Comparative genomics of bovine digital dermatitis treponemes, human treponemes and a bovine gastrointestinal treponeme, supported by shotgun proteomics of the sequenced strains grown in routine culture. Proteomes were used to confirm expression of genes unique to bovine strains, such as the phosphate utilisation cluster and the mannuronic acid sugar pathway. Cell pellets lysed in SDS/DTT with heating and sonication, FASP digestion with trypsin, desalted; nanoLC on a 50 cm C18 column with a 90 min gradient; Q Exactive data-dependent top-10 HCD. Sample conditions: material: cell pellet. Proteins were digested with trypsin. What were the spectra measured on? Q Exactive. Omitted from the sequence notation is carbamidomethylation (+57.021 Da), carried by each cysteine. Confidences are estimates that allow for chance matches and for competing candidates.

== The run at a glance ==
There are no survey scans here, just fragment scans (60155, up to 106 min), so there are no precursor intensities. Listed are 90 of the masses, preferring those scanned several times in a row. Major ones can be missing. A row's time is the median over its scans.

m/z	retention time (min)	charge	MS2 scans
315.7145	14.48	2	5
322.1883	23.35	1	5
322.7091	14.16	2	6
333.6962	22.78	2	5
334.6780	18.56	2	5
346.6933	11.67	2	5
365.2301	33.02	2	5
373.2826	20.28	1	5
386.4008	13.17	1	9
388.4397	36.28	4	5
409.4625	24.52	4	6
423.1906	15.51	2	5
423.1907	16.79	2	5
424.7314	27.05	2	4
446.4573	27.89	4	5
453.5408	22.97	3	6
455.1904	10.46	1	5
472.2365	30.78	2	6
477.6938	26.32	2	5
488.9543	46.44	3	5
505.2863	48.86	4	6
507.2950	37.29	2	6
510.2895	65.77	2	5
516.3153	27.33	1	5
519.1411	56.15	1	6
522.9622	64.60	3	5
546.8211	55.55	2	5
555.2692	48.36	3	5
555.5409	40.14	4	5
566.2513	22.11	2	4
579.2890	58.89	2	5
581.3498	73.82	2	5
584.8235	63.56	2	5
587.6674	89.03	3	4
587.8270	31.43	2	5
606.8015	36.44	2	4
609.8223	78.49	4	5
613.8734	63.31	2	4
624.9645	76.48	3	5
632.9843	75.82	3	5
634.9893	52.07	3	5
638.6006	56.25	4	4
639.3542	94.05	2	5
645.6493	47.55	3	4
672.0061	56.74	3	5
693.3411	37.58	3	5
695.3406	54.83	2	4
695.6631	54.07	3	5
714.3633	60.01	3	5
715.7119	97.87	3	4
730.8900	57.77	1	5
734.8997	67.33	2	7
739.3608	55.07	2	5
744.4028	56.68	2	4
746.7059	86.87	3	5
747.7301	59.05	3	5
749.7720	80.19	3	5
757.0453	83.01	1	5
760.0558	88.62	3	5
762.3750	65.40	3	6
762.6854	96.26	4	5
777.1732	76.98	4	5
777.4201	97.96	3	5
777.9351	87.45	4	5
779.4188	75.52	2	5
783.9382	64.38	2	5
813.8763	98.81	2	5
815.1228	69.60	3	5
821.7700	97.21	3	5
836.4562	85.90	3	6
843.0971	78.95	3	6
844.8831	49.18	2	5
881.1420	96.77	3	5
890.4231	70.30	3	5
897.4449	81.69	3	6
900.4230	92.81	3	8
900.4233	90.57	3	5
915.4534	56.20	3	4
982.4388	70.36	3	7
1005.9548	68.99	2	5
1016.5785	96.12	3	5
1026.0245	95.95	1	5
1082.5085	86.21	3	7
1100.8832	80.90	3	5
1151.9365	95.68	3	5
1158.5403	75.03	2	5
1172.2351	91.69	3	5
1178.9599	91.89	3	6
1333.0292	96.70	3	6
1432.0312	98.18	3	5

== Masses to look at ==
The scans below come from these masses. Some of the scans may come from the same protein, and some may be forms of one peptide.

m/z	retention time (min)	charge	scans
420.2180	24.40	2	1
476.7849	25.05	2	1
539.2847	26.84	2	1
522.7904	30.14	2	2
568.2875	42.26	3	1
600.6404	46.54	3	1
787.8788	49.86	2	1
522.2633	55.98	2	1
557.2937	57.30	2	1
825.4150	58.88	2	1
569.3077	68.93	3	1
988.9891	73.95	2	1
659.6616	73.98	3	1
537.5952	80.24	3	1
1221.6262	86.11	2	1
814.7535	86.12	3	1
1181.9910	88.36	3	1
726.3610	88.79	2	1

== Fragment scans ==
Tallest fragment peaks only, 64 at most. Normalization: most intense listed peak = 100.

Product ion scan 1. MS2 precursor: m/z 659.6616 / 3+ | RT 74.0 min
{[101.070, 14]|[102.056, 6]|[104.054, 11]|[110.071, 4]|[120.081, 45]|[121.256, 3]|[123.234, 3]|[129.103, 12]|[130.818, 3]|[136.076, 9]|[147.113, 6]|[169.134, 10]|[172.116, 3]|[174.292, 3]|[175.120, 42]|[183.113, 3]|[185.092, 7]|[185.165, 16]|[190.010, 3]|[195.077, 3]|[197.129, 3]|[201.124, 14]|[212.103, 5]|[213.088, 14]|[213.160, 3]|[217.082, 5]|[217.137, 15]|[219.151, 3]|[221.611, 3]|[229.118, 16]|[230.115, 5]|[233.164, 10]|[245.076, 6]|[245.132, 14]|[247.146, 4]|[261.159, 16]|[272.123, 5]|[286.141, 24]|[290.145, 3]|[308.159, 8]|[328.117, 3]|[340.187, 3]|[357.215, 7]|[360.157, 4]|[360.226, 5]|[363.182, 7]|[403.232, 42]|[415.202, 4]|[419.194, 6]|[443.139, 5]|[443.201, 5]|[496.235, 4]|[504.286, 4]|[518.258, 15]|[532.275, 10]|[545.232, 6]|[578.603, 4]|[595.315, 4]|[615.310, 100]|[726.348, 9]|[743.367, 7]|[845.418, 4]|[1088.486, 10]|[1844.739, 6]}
Peaks accounted for: y5 at 615.310, imm(F) at 120.081, y1 at 175.120, y3 at 403.232, b3 at 286.141, internal-LD at 229.118, internal-FL at 261.159, y4 at 518.258, internal-LM-CO at 217.137, imm(Q) at 101.070, internal-LD-CO at 201.124, internal-PD at 213.088, internal-LM at 245.132, imm(M) at 104.054, y9 at 1088.486, internal-FL-CO at 233.164, b5 at 532.275, y6-NH3 at 726.348, y5^2 at 308.159, internal-PD-CO at 185.092, y6 at 743.367, y6-H2O^2 at 363.182, internal-DE at 245.076, imm(E) at 102.056, internal-GDVF at 419.194, internal-GDV at 272.123, internal-VFL at 360.226, internal-TQ at 230.115, internal-TQ-H2O at 212.103, internal-DE-CO at 217.082, a5 at 504.286, internal-VF at 247.146, internal-MLD at 360.157, y2 at 290.145, internal-VF-CO at 219.151
Possible peptides:
  IGDVFLMLDETQPDIDR (prob. 0.98)

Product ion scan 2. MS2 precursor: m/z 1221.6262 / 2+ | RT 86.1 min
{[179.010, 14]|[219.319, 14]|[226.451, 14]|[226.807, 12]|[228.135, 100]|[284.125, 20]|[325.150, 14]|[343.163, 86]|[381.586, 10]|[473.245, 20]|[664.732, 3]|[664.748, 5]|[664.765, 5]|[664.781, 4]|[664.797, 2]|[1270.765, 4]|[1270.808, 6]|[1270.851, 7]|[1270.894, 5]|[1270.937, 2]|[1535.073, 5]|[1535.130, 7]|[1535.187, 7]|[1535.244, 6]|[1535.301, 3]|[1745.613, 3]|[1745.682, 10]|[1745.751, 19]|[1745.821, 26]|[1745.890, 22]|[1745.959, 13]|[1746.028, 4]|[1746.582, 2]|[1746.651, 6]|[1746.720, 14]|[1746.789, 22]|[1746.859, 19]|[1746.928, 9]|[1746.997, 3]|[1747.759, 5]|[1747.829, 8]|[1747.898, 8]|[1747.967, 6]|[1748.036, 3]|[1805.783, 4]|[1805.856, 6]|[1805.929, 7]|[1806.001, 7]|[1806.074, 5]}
Peaks accounted for: b2 at 228.135, b3 at 343.163, y16 at 1745.821, internal-PGE at 284.125, y4 at 473.245, b3-H2O at 325.150
Possible peptides:
  NLDILQPGEIFGEMAILDNSPR (prob. 0.60)

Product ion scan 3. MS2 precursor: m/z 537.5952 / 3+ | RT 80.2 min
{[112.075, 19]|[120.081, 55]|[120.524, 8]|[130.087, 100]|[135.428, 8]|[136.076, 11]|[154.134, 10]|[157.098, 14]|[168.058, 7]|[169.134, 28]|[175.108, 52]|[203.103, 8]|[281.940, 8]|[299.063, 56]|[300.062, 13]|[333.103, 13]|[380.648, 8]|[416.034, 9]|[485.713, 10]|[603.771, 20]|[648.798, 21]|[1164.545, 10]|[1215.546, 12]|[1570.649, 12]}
Peaks accounted for: nothing assigned
Possible peptides: unidentified

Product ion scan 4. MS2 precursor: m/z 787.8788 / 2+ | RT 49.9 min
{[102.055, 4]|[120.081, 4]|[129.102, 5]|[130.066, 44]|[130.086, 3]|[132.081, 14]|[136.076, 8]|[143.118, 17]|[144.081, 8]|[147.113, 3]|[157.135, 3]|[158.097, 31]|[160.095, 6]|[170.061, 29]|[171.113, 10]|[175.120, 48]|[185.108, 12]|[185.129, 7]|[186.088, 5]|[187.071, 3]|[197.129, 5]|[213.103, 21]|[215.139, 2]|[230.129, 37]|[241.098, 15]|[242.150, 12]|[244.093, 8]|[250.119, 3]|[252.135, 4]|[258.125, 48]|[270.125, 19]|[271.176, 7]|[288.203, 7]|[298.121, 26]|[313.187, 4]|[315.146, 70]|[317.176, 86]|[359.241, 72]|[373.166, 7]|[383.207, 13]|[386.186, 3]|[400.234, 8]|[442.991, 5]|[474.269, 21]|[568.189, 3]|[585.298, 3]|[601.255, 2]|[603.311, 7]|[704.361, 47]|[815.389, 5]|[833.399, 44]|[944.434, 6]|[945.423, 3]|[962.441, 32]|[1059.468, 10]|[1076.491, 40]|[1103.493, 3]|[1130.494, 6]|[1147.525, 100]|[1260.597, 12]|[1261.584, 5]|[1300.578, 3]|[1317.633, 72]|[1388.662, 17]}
Peaks accounted for: y10 at 1147.525, y12 at 1317.633, y3 at 359.241, b3 at 315.146, b2 at 258.125, y1 at 175.120, y6 at 704.361, y7 at 833.399, y9 at 1076.491, a2 at 230.129, y8 at 962.441, y4 at 474.269, y13 at 1388.662, internal-GL-CO at 143.118, internal-AGL at 242.150, y9-NH3 at 1059.468, internal-GL at 171.113, internal-NE at 244.093, y5 at 603.311, y2 at 288.203, y2-NH3 at 271.176, internal-LA at 185.129, y10-NH3 at 1130.494, y8-H2O at 944.434, internal-AN at 186.088, y7-H2O at 815.389, internal-AGLA at 313.187, imm(E) at 102.055, internal-DA at 187.071, y8-NH3 at 945.423, y5-H2O at 585.298, internal-LA-CO at 157.135
Possible peptides:
  WAGLANEETEDALR (prob. 0.99)

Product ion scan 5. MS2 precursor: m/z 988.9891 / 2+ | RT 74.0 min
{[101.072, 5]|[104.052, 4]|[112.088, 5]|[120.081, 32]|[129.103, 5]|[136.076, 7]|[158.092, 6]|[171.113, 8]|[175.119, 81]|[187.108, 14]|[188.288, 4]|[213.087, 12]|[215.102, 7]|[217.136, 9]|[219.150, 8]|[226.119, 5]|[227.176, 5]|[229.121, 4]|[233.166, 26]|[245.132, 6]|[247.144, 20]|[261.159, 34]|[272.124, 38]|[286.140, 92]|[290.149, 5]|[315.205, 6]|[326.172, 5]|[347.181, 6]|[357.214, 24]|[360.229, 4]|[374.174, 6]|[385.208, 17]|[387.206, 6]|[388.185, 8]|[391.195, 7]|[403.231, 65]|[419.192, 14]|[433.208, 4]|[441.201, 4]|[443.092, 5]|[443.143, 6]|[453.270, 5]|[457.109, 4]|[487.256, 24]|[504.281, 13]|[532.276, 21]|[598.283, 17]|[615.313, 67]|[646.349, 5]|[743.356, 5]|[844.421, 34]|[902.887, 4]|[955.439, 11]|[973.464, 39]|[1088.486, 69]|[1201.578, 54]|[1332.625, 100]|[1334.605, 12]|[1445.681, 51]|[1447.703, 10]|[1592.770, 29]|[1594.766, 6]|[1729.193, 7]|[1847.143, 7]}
Same neutral mass as scan 1, in a different charge state and at about the same time. The peaks in common include scan 1's b3, b5, y1, y2, y3, y5, y6 and y9.
Peaks accounted for: y11 at 1332.625, b3 at 286.140, y1 at 175.119, y9 at 1088.486, y5 at 615.313, y3 at 403.231, y10 at 1201.578, y12 at 1445.681, y8 at 973.464, internal-GDV at 272.124, y7 at 844.421, internal-FL at 261.159, imm(F) at 120.081, y13 at 1592.770, internal-FL-CO at 233.166, a4 at 357.214, b5 at 532.276, internal-VF at 247.144, b4 at 385.208, y5-NH3 at 598.283, internal-DV-CO at 187.108, internal-GDVF at 419.192, a5 at 504.281, internal-PD at 213.087, y8-H2O at 955.439, internal-LM-CO at 217.136, b2 at 171.113, internal-VF-CO at 219.150, internal-DV at 215.102, y1-NH3 at 158.092, internal-LM at 245.132, y2 at 290.149, imm(R-NH3) at 112.088, internal-PDI at 326.172, y6 at 743.356, imm(Q) at 101.072, internal-QP at 226.119, internal-VFL at 360.229, internal-PDID at 441.201, internal-LD at 229.121, imm(M) at 104.052
Possible peptides:
  IGDVFLMLDETQPDIDR (prob. 0.99)

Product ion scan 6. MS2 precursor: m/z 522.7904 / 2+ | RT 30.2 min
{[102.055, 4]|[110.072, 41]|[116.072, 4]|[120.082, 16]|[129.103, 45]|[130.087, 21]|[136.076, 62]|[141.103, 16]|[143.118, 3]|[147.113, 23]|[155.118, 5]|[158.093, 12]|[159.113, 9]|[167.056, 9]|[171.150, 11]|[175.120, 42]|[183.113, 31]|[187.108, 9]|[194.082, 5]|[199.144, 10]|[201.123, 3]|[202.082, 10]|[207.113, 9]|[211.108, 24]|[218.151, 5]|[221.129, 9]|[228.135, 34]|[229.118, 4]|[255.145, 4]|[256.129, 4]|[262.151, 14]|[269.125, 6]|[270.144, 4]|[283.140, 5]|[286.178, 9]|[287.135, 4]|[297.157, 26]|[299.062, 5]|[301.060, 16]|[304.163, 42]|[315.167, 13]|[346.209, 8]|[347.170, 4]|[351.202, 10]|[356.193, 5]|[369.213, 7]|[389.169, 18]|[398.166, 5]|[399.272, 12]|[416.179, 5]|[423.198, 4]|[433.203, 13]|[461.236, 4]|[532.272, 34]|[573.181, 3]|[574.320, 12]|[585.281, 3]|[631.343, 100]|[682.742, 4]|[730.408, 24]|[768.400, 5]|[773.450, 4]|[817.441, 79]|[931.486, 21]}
Peaks accounted for: y5 at 631.343, y7 at 817.441, y1 at 175.120, y2 at 304.163, b2 at 228.135, y4 at 532.272, b3-H2O at 297.157, b2-NH3 at 211.108, y6 at 730.408, y8 at 931.486, b3 at 315.167, y3 at 433.203, y1-NH3 at 158.093, internal-VV-CO at 171.150, internal-VV at 199.144, internal-NS at 202.082, internal-SV-CO at 159.113, internal-SV at 187.108, internal-SVV at 286.178, y3-NH3 at 416.179, imm(E) at 102.055, y2-NH3 at 287.135, internal-VE at 229.118, internal-VE-CO at 201.123
Possible peptides:
  LNSVVVEER (prob. 0.99)

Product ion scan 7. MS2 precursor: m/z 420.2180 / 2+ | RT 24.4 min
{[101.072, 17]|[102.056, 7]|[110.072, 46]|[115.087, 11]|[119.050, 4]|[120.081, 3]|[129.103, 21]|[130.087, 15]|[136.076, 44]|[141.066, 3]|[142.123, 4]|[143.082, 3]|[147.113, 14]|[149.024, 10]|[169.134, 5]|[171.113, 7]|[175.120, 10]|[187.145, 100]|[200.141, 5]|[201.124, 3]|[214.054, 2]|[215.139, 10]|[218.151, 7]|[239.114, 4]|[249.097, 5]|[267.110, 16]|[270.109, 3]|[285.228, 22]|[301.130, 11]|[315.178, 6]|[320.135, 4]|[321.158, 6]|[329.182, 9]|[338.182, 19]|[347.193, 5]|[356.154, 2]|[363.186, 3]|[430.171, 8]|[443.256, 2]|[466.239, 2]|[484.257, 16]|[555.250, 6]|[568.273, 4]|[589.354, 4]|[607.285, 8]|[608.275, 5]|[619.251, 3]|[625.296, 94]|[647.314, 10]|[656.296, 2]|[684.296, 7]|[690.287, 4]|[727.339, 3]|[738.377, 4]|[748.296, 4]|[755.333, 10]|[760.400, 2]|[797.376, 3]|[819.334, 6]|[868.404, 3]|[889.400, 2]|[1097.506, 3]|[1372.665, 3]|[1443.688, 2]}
Peaks accounted for: a2 at 187.145, y5 at 625.296, imm(Y) at 136.076, y2 at 338.182, y1 at 175.120, b2 at 215.139, y5-H2O at 607.285, imm(E) at 102.056, internal-LG at 171.113, y2-NH3 at 321.158, y5-NH3 at 608.275, y6 at 738.377, y4 at 568.273
Possible peptides:
  TLGTEYR (prob. 0.99)

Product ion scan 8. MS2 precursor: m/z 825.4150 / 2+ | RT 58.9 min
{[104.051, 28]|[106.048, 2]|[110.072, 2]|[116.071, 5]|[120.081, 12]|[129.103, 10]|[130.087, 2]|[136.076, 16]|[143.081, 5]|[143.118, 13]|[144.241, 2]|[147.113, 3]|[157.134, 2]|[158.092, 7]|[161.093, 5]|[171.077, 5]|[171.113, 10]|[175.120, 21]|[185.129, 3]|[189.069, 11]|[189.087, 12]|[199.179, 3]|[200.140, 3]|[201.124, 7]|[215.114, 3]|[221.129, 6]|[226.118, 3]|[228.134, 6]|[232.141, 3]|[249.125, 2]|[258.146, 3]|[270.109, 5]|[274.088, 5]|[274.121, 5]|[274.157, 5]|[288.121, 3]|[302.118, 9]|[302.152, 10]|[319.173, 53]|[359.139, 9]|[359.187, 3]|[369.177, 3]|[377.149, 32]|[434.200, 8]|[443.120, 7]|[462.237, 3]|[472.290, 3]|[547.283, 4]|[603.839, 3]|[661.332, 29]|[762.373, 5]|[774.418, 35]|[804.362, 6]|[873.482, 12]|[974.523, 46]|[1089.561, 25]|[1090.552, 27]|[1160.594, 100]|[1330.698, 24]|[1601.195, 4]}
Peaks accounted for: y11 at 1160.594, y3 at 319.173, y9 at 974.523, y7 at 774.418, b4 at 377.149, y6 at 661.332, imm(M) at 104.051, y10 at 1089.561, y13 at 1330.698, y1 at 175.120, internal-GI-CO at 143.118, b2 at 189.087, y8 at 873.482, internal-MG at 189.069, internal-GI at 171.113, internal-MGI at 302.152, b4-H2O at 359.139, b3-H2O at 302.118, y4 at 434.200, internal-TV at 201.124, y1-NH3 at 158.092, internal-IN at 228.134, b2-H2O at 171.077, internal-ADT-H2O at 270.109, a2 at 161.093, y5 at 547.283, internal-IA at 185.129, y2 at 232.141, internal-IN-CO at 200.140, internal-ADT at 288.121, y2-NH3 at 215.114, internal-IA-CO at 157.134
Possible peptides:
  STMGIADTVINIDSGR (prob. 0.99)

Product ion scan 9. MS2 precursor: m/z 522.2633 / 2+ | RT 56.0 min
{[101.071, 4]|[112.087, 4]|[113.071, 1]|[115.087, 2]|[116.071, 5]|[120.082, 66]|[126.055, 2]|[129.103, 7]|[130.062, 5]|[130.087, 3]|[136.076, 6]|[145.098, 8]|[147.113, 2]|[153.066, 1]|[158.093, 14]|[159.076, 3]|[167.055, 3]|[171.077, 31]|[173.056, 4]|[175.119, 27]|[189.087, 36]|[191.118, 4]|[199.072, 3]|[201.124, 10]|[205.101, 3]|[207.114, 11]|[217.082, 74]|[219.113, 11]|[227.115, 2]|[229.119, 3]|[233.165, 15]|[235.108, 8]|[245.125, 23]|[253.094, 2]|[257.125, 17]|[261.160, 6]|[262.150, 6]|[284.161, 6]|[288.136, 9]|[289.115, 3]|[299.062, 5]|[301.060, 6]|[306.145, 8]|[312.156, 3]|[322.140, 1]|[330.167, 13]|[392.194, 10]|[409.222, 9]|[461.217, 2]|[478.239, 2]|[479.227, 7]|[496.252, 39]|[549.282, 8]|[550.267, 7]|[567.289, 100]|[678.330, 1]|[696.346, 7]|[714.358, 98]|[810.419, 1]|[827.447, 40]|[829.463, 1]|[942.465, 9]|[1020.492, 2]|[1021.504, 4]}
Peaks accounted for: y5 at 567.289, y6 at 714.358, b2 at 217.082, imm(F) at 120.082, y7 at 827.447, y4 at 496.252, a2 at 189.087, y1 at 175.119, y2-NH3 at 245.125, internal-LF-CO at 233.165, y1-NH3 at 158.093, b3 at 330.167, internal-FA at 219.113, internal-SF-CO at 207.114, internal-DL-CO at 201.124, y3-NH3 at 392.194, internal-FAS-H2O at 288.136, y8 at 942.465, y3 at 409.222, internal-SF at 235.108, internal-FAS at 306.145, y5-H2O at 549.282, y6-H2O at 696.346, y4-NH3 at 479.227, y5-NH3 at 550.267, internal-LF at 261.160, y2 at 262.150, imm(R-NH3) at 112.087, internal-FA-CO at 191.118, internal-AS at 159.076, internal-DL at 229.119, b2-H2O at 199.072, b3-H2O at 312.156, y4-H2O at 478.239, internal-SFS at 322.140, y7-NH3 at 810.419
Possible peptides:
  TDLFASFSR (prob. 0.99)

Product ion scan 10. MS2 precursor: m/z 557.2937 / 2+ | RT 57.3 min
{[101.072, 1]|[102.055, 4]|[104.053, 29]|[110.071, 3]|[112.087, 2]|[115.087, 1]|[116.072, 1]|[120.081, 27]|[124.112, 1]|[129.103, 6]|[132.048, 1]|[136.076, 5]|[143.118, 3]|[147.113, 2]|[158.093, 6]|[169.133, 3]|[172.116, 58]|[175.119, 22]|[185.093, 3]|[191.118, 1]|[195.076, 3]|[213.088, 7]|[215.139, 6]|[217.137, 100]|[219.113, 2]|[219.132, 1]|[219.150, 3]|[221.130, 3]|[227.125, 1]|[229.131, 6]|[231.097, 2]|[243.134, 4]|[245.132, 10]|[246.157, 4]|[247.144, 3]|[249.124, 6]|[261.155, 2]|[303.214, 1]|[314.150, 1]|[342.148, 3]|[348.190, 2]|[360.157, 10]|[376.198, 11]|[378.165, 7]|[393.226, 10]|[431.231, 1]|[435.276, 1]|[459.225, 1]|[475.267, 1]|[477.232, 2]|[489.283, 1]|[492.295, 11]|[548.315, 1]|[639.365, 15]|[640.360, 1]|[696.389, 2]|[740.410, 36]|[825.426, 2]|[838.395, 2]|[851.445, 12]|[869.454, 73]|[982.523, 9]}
Peaks accounted for: a2 at 217.137, y7 at 869.454, y6 at 740.410, imm(M) at 104.053, imm(F) at 120.081, y1 at 175.119, y5 at 639.365, y7-H2O at 851.445, y3-NH3 at 376.198, y4 at 492.295, y3 at 393.226, internal-ETF-H2O at 360.157, b2 at 245.132, internal-ET-H2O at 213.088, internal-ETF at 378.165, y1-NH3 at 158.093, internal-TF at 249.124, internal-IE-CO at 215.139, y2-NH3 at 229.131, internal-IE at 243.134, imm(E) at 102.055, y2 at 246.157, internal-TF-CO at 221.130, internal-FV-CO at 219.150, internal-FV at 247.144, internal-ET at 231.097, imm(R-NH3) at 112.087, internal-FA at 219.113, internal-TFV at 348.190, internal-FA-CO at 191.118, y4-NH3 at 475.267
Possible peptides:
  MIETFVFAR (prob. 0.99)

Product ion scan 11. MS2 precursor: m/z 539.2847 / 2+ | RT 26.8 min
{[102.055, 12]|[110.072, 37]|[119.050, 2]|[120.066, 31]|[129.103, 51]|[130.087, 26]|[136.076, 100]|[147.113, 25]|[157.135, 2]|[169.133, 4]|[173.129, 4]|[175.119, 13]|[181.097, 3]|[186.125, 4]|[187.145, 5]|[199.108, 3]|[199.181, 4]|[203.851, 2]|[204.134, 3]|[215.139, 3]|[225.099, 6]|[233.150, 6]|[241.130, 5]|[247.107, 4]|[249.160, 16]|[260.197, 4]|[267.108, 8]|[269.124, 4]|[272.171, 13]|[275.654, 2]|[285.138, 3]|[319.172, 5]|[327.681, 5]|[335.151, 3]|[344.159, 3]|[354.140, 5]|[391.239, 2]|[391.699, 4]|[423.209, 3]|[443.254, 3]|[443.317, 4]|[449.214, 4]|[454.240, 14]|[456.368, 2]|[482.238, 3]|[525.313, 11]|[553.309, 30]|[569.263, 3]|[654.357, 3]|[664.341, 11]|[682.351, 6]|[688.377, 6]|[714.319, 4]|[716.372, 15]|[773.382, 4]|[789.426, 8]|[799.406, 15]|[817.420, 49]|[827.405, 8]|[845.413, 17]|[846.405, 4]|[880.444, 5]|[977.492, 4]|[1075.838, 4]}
Peaks accounted for: imm(Y) at 136.076, a7 at 817.420, imm(H) at 110.072, y1 at 120.066, b7 at 845.413, a4 at 454.240, y1-H2O at 102.055, b6-H2O at 664.341, b7-H2O at 827.405, y2 at 233.150, b6 at 682.351, internal-EHS at 354.140, b5 at 569.263, a6 at 654.357, b4 at 482.238, b2-NH3 at 199.108, y2-H2O at 215.139, b7^2 at 423.209, b5^2 at 285.138
Possible peptides:
  SKEHSLYIT (prob. 0.70)

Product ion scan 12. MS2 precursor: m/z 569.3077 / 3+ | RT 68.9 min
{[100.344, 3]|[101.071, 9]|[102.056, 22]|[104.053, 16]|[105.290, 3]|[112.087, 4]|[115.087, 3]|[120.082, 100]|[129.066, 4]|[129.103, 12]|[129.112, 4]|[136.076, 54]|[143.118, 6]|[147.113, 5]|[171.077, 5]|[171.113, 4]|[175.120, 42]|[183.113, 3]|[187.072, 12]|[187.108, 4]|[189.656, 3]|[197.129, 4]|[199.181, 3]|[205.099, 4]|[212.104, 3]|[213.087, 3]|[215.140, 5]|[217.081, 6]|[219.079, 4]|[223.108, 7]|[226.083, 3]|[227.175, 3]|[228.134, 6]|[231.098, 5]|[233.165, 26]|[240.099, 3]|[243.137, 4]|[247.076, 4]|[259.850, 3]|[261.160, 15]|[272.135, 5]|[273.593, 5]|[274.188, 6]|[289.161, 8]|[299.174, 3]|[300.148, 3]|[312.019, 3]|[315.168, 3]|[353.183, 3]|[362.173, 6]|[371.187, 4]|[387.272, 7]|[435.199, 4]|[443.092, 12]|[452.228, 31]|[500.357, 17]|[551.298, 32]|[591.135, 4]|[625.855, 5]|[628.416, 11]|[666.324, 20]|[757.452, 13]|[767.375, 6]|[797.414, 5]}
Peaks accounted for: imm(Y) at 136.076, y1 at 175.120, imm(E) at 102.056, y4 at 500.357, y6 at 757.452, y5 at 628.416, imm(Q) at 101.071, y3 at 387.272, b2 at 228.134, y2 at 274.188, imm(R) at 129.112, imm(R-NH3) at 112.087, b3 at 315.168
Possible peptides:
  LNSYQTEIEQLLVR (prob. 0.90)
Apparently also in the isolation window: LFVDMFGETDVYNR (3+), giving b2 at 261.160, y2 at 289.161, y3 at 452.228, y4 at 551.298, y5 at 666.324, y6 at 767.375

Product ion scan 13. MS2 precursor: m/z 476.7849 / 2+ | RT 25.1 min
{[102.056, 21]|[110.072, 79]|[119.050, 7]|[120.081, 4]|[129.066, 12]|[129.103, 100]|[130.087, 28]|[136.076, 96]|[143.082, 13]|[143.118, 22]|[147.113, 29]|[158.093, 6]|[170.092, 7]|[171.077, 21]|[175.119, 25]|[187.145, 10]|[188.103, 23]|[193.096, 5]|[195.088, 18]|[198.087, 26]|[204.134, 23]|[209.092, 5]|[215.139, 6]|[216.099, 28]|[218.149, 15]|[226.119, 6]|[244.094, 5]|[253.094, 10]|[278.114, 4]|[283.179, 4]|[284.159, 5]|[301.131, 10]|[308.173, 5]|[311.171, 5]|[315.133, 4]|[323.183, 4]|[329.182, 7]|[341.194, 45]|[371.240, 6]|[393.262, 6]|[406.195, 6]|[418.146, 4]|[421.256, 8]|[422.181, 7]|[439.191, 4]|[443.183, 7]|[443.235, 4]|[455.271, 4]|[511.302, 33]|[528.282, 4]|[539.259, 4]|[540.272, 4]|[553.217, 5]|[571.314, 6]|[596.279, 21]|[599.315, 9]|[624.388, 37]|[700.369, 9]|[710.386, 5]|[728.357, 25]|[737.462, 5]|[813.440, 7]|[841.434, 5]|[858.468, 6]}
Peaks accounted for: y1-H2O at 129.103, imm(H) at 110.072, y3 at 341.194, y6 at 624.388, y5 at 511.302, y1 at 147.113, y1-NH3 at 130.087, b2 at 216.099, b2-H2O at 198.087, a2 at 188.103, y2 at 204.134, internal-IGIH at 421.256, b3 at 329.182, b3-H2O at 311.171, internal-GIH at 308.173, y7 at 737.462, y3-H2O at 323.183
Possible peptides:
  NTIIGIHGK (prob. 0.99)

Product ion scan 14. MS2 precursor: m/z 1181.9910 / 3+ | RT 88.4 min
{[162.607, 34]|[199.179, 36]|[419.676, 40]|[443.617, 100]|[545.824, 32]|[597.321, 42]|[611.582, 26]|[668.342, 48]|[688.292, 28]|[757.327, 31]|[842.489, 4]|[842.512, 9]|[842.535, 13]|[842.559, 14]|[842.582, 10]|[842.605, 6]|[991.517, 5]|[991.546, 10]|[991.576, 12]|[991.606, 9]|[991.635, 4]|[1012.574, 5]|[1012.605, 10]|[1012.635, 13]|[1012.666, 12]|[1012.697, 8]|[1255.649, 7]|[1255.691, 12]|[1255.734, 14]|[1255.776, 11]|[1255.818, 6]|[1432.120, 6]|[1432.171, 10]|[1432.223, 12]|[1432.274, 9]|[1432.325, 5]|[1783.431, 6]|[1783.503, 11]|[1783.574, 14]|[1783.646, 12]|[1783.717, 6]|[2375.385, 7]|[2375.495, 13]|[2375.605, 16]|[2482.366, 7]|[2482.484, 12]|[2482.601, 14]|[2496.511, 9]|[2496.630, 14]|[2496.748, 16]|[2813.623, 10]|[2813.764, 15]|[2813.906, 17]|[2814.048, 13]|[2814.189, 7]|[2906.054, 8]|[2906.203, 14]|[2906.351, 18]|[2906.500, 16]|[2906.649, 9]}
Peaks accounted for: b6 at 668.342, b5 at 597.321, y11 at 1255.734, y7 at 842.535, y9 at 1012.666, b9 at 991.576, y15^2 at 842.489
Possible peptides:
  AFLHQAPLILLDEPTSNLDSLNEAVILQSLLR (prob. 0.60)

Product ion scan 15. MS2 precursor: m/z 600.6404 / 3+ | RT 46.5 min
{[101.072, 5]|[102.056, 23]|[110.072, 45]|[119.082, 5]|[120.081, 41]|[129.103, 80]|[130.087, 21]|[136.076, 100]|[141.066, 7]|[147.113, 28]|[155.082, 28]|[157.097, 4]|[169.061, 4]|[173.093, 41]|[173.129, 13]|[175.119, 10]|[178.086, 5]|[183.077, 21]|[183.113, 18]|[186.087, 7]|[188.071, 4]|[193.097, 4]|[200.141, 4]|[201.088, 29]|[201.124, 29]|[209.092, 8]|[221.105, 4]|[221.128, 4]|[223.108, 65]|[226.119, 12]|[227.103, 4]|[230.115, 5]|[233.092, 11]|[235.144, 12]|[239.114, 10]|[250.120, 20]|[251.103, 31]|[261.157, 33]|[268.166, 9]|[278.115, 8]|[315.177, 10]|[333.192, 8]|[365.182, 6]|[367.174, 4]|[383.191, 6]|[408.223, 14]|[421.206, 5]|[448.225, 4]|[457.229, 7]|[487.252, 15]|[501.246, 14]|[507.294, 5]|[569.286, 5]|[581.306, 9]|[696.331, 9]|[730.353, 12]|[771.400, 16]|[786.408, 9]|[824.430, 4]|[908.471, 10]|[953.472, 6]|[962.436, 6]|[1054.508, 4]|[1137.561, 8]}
Peaks accounted for: imm(Y) at 136.076, y1-H2O at 129.103, internal-SY-CO at 223.108, imm(H) at 110.072, imm(F) at 120.081, a2 at 173.093, y2 at 261.157, internal-SY at 251.103, internal-IS at 201.124, b2 at 201.088, y1 at 147.113, a1 at 102.056, b2-H2O at 183.077, y1-NH3 at 130.087, internal-IS-H2O at 183.113, y6 at 771.400, internal-HTYV at 501.246, y3 at 408.223, internal-IS-CO at 173.129, internal-SY-H2O at 233.092, internal-HT at 239.114, y7 at 908.471, y9 at 1137.561, b4-H2O at 383.191, y4 at 507.294, imm(Q) at 101.072, internal-TQ at 230.115, y9^2 at 569.286, internal-HT-H2O at 221.105, internal-TQH at 367.174
Possible peptides:
  EAISYVTQHTYVFNK (prob. 0.99)

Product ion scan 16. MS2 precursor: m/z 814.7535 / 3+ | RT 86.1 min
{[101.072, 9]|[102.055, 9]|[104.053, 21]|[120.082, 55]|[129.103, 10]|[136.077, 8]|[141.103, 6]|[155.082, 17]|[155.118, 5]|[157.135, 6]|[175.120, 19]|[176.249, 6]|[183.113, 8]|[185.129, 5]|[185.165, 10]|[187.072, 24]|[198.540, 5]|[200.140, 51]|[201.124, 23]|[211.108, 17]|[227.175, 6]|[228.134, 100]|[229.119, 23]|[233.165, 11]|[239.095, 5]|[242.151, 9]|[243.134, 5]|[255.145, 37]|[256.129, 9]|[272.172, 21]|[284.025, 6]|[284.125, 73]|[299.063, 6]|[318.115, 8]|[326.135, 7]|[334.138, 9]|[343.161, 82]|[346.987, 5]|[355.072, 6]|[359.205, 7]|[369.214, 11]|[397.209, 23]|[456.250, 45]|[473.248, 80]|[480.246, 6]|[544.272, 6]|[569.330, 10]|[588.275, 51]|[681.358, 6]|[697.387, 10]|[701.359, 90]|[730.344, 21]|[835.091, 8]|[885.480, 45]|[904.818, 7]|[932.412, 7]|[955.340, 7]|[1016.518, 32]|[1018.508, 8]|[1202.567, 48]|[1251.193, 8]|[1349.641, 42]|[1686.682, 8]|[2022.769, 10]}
Peaks accounted for: b2 at 228.134, y6 at 701.359, b3 at 343.161, y4 at 473.248, internal-PGE at 284.125, imm(F) at 120.082, a2 at 200.140, y5 at 588.275, y8 at 885.480, b4 at 456.250, y12 at 1349.641, y2-NH3 at 255.145, y9 at 1016.518, internal-GE at 187.072, internal-LD at 229.119, internal-LD-CO at 201.124, internal-PGEI at 397.209, y2 at 272.172, imm(M) at 104.053, y1 at 175.120, internal-PG at 155.082, b2-NH3 at 211.108, b5 at 569.330, b6 at 697.387, internal-FGE at 334.138, imm(Q) at 101.072, internal-LQ at 242.151, imm(E) at 102.055, internal-GEM at 318.115, y3 at 359.205, b3-NH3 at 326.135, internal-IL at 227.175, internal-AI-CO at 157.135, internal-AI at 185.129, internal-EI at 243.134
Possible peptides:
  NLDILQPGEIFGEMAILDNSPR (prob. 0.99)

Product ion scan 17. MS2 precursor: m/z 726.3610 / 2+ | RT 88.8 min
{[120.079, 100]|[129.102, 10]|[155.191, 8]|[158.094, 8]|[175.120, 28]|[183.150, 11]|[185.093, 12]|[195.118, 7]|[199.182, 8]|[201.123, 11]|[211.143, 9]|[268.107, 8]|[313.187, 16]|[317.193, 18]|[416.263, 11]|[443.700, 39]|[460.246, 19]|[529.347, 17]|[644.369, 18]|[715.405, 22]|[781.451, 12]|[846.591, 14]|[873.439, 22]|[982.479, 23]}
Peaks accounted for: y1 at 175.120, y6 at 644.369, y4 at 416.263, y1-NH3 at 158.094
Possible peptides:
  KSCERM[Oxidation]IDLAGR (prob. 0.75)

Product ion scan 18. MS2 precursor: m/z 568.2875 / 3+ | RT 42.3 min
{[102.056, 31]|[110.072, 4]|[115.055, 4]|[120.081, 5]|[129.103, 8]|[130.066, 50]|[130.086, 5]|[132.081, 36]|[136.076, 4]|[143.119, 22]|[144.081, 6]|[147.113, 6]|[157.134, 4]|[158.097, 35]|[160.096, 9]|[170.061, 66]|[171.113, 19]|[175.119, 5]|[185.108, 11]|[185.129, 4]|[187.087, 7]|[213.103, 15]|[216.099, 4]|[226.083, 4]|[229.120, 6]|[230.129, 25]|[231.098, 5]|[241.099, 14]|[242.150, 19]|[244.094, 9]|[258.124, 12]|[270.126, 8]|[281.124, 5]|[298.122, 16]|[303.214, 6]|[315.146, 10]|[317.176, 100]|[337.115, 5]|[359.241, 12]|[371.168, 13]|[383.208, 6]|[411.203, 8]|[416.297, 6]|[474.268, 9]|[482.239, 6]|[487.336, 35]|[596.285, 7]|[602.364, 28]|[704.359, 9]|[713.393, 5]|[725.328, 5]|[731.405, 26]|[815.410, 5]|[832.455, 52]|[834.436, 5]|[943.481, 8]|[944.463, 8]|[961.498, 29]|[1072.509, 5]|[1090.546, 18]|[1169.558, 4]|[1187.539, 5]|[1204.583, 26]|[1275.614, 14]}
Compared with scan 4, the neutral mass is about 128.10 Da heavier. Shared peaks include scan 4's b2 and b3. Moved by the same mass: scan 4's y1 to 303.214 (y2 here), y2 to 416.297 (y3 here), y3 to 487.336 (y4 here), y4 to 602.364 (y5 here), y5 to 731.405 (y6 here).
Peaks accounted for: y7 at 832.455, y4 at 487.336, imm(E) at 102.056, y8 at 961.498, y5 at 602.364, y10 at 1204.583, y6 at 731.405, a2 at 230.129, internal-AGL at 242.150, y9 at 1090.546, y11 at 1275.614, b2 at 258.124, b3 at 315.146, y1-H2O at 129.103, y8-H2O at 943.481, y8-NH3 at 944.463, b6-NH3 at 596.285, y3 at 416.297, y2 at 303.214, y1 at 147.113, y6-H2O at 713.393, b7-NH3 at 725.328, y1-NH3 at 130.086
Possible peptides:
  WAGLANEETEDALRK (prob. 0.99)

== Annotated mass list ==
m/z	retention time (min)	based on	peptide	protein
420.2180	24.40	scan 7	TLGTEYR	ABC transporter ATP-binding protein (A0A0B7GTA9)
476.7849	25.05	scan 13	NTIIGIHGK	ABC transporter ATP-binding protein (A0A0B7GTA9)
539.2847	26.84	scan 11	SKEHSLYIT (uncertain)	Crp/Fnr family transcriptional regulator (A0A0B7H1V2), if the peptide is right
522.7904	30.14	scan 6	LNSVVVEER	Putative xanthine dehydrogenase accessory factor (A0A0B7GRS8)
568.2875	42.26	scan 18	WAGLANEETEDALRK	Crp/Fnr family transcriptional regulator (A0A0B7H1V2)
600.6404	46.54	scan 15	EAISYVTQHTYVFNK	ABC transporter ATP-binding protein (A0A0B7GTA9)
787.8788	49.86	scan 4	WAGLANEETEDALR	Crp/Fnr family transcriptional regulator (A0A0B7H1V2)
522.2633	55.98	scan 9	TDLFASFSR	Crp/Fnr family transcriptional regulator (A0A0B7H1V2)
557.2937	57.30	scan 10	MIETFVFAR	Putative xanthine dehydrogenase accessory factor (A0A0B7GRS8)
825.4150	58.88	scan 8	STMGIADTVINIDSGR	ABC transporter ATP-binding protein (A0A0B7GTA9)
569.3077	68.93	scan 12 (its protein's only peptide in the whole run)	LNSYQTEIEQLLVR	Uncharacterized protein (A0A0B7GSX0) (rests on one peptide)
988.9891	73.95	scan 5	IGDVFLMLDETQPDIDR	Crp/Fnr family transcriptional regulator (A0A0B7H1V2)
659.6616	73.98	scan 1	IGDVFLMLDETQPDIDR	Crp/Fnr family transcriptional regulator (A0A0B7H1V2)
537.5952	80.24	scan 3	no label	-
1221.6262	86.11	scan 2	NLDILQPGEIFGEMAILDNSPR (uncertain)	Crp/Fnr family transcriptional regulator (A0A0B7H1V2), if the peptide is right
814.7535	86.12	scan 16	NLDILQPGEIFGEMAILDNSPR	Crp/Fnr family transcriptional regulator (A0A0B7H1V2)
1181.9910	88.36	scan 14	AFLHQAPLILLDEPTSNLDSLNEAVILQSLLR (uncertain)	ABC transporter ATP-binding protein (A0A0B7GTA9), if the peptide is right
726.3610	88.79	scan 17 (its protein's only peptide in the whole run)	KSCERM[Oxidation]IDLAGR (uncertain)	1,4-alpha-glucan branching enzyme (A0A1H9I3C0), if the peptide is right (rests on one peptide)

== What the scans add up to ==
- Scans 1, 4, 5, 9, 16 and 18: 5 peptides of Crp/Fnr family transcriptional regulator (FUT82_12825, A0A0B7H1V2, Treponema phagedenis). These scans cover residues 2-10, 51-72, 133-149 and 166-180 of its 219 residues. Scans 2 and 11 may belong here too.
- Scans 6 and 10: 2 peptides of Putative xanthine dehydrogenase accessory factor (FUT82_13425, A0A0B7GRS8, Treponema phagedenis). These scans cover residues 1-9 and 186-194 of its 314 residues.
- Scans 7, 8, 13 and 15: 4 peptides of ABC transporter ATP-binding protein (FUT82_04295, A0A0B7GTA9, Treponema phagedenis). These scans cover residues 191-197, 367-375, 415-429 and 537-552 of its 554 residues. Scan 14 may belong here too.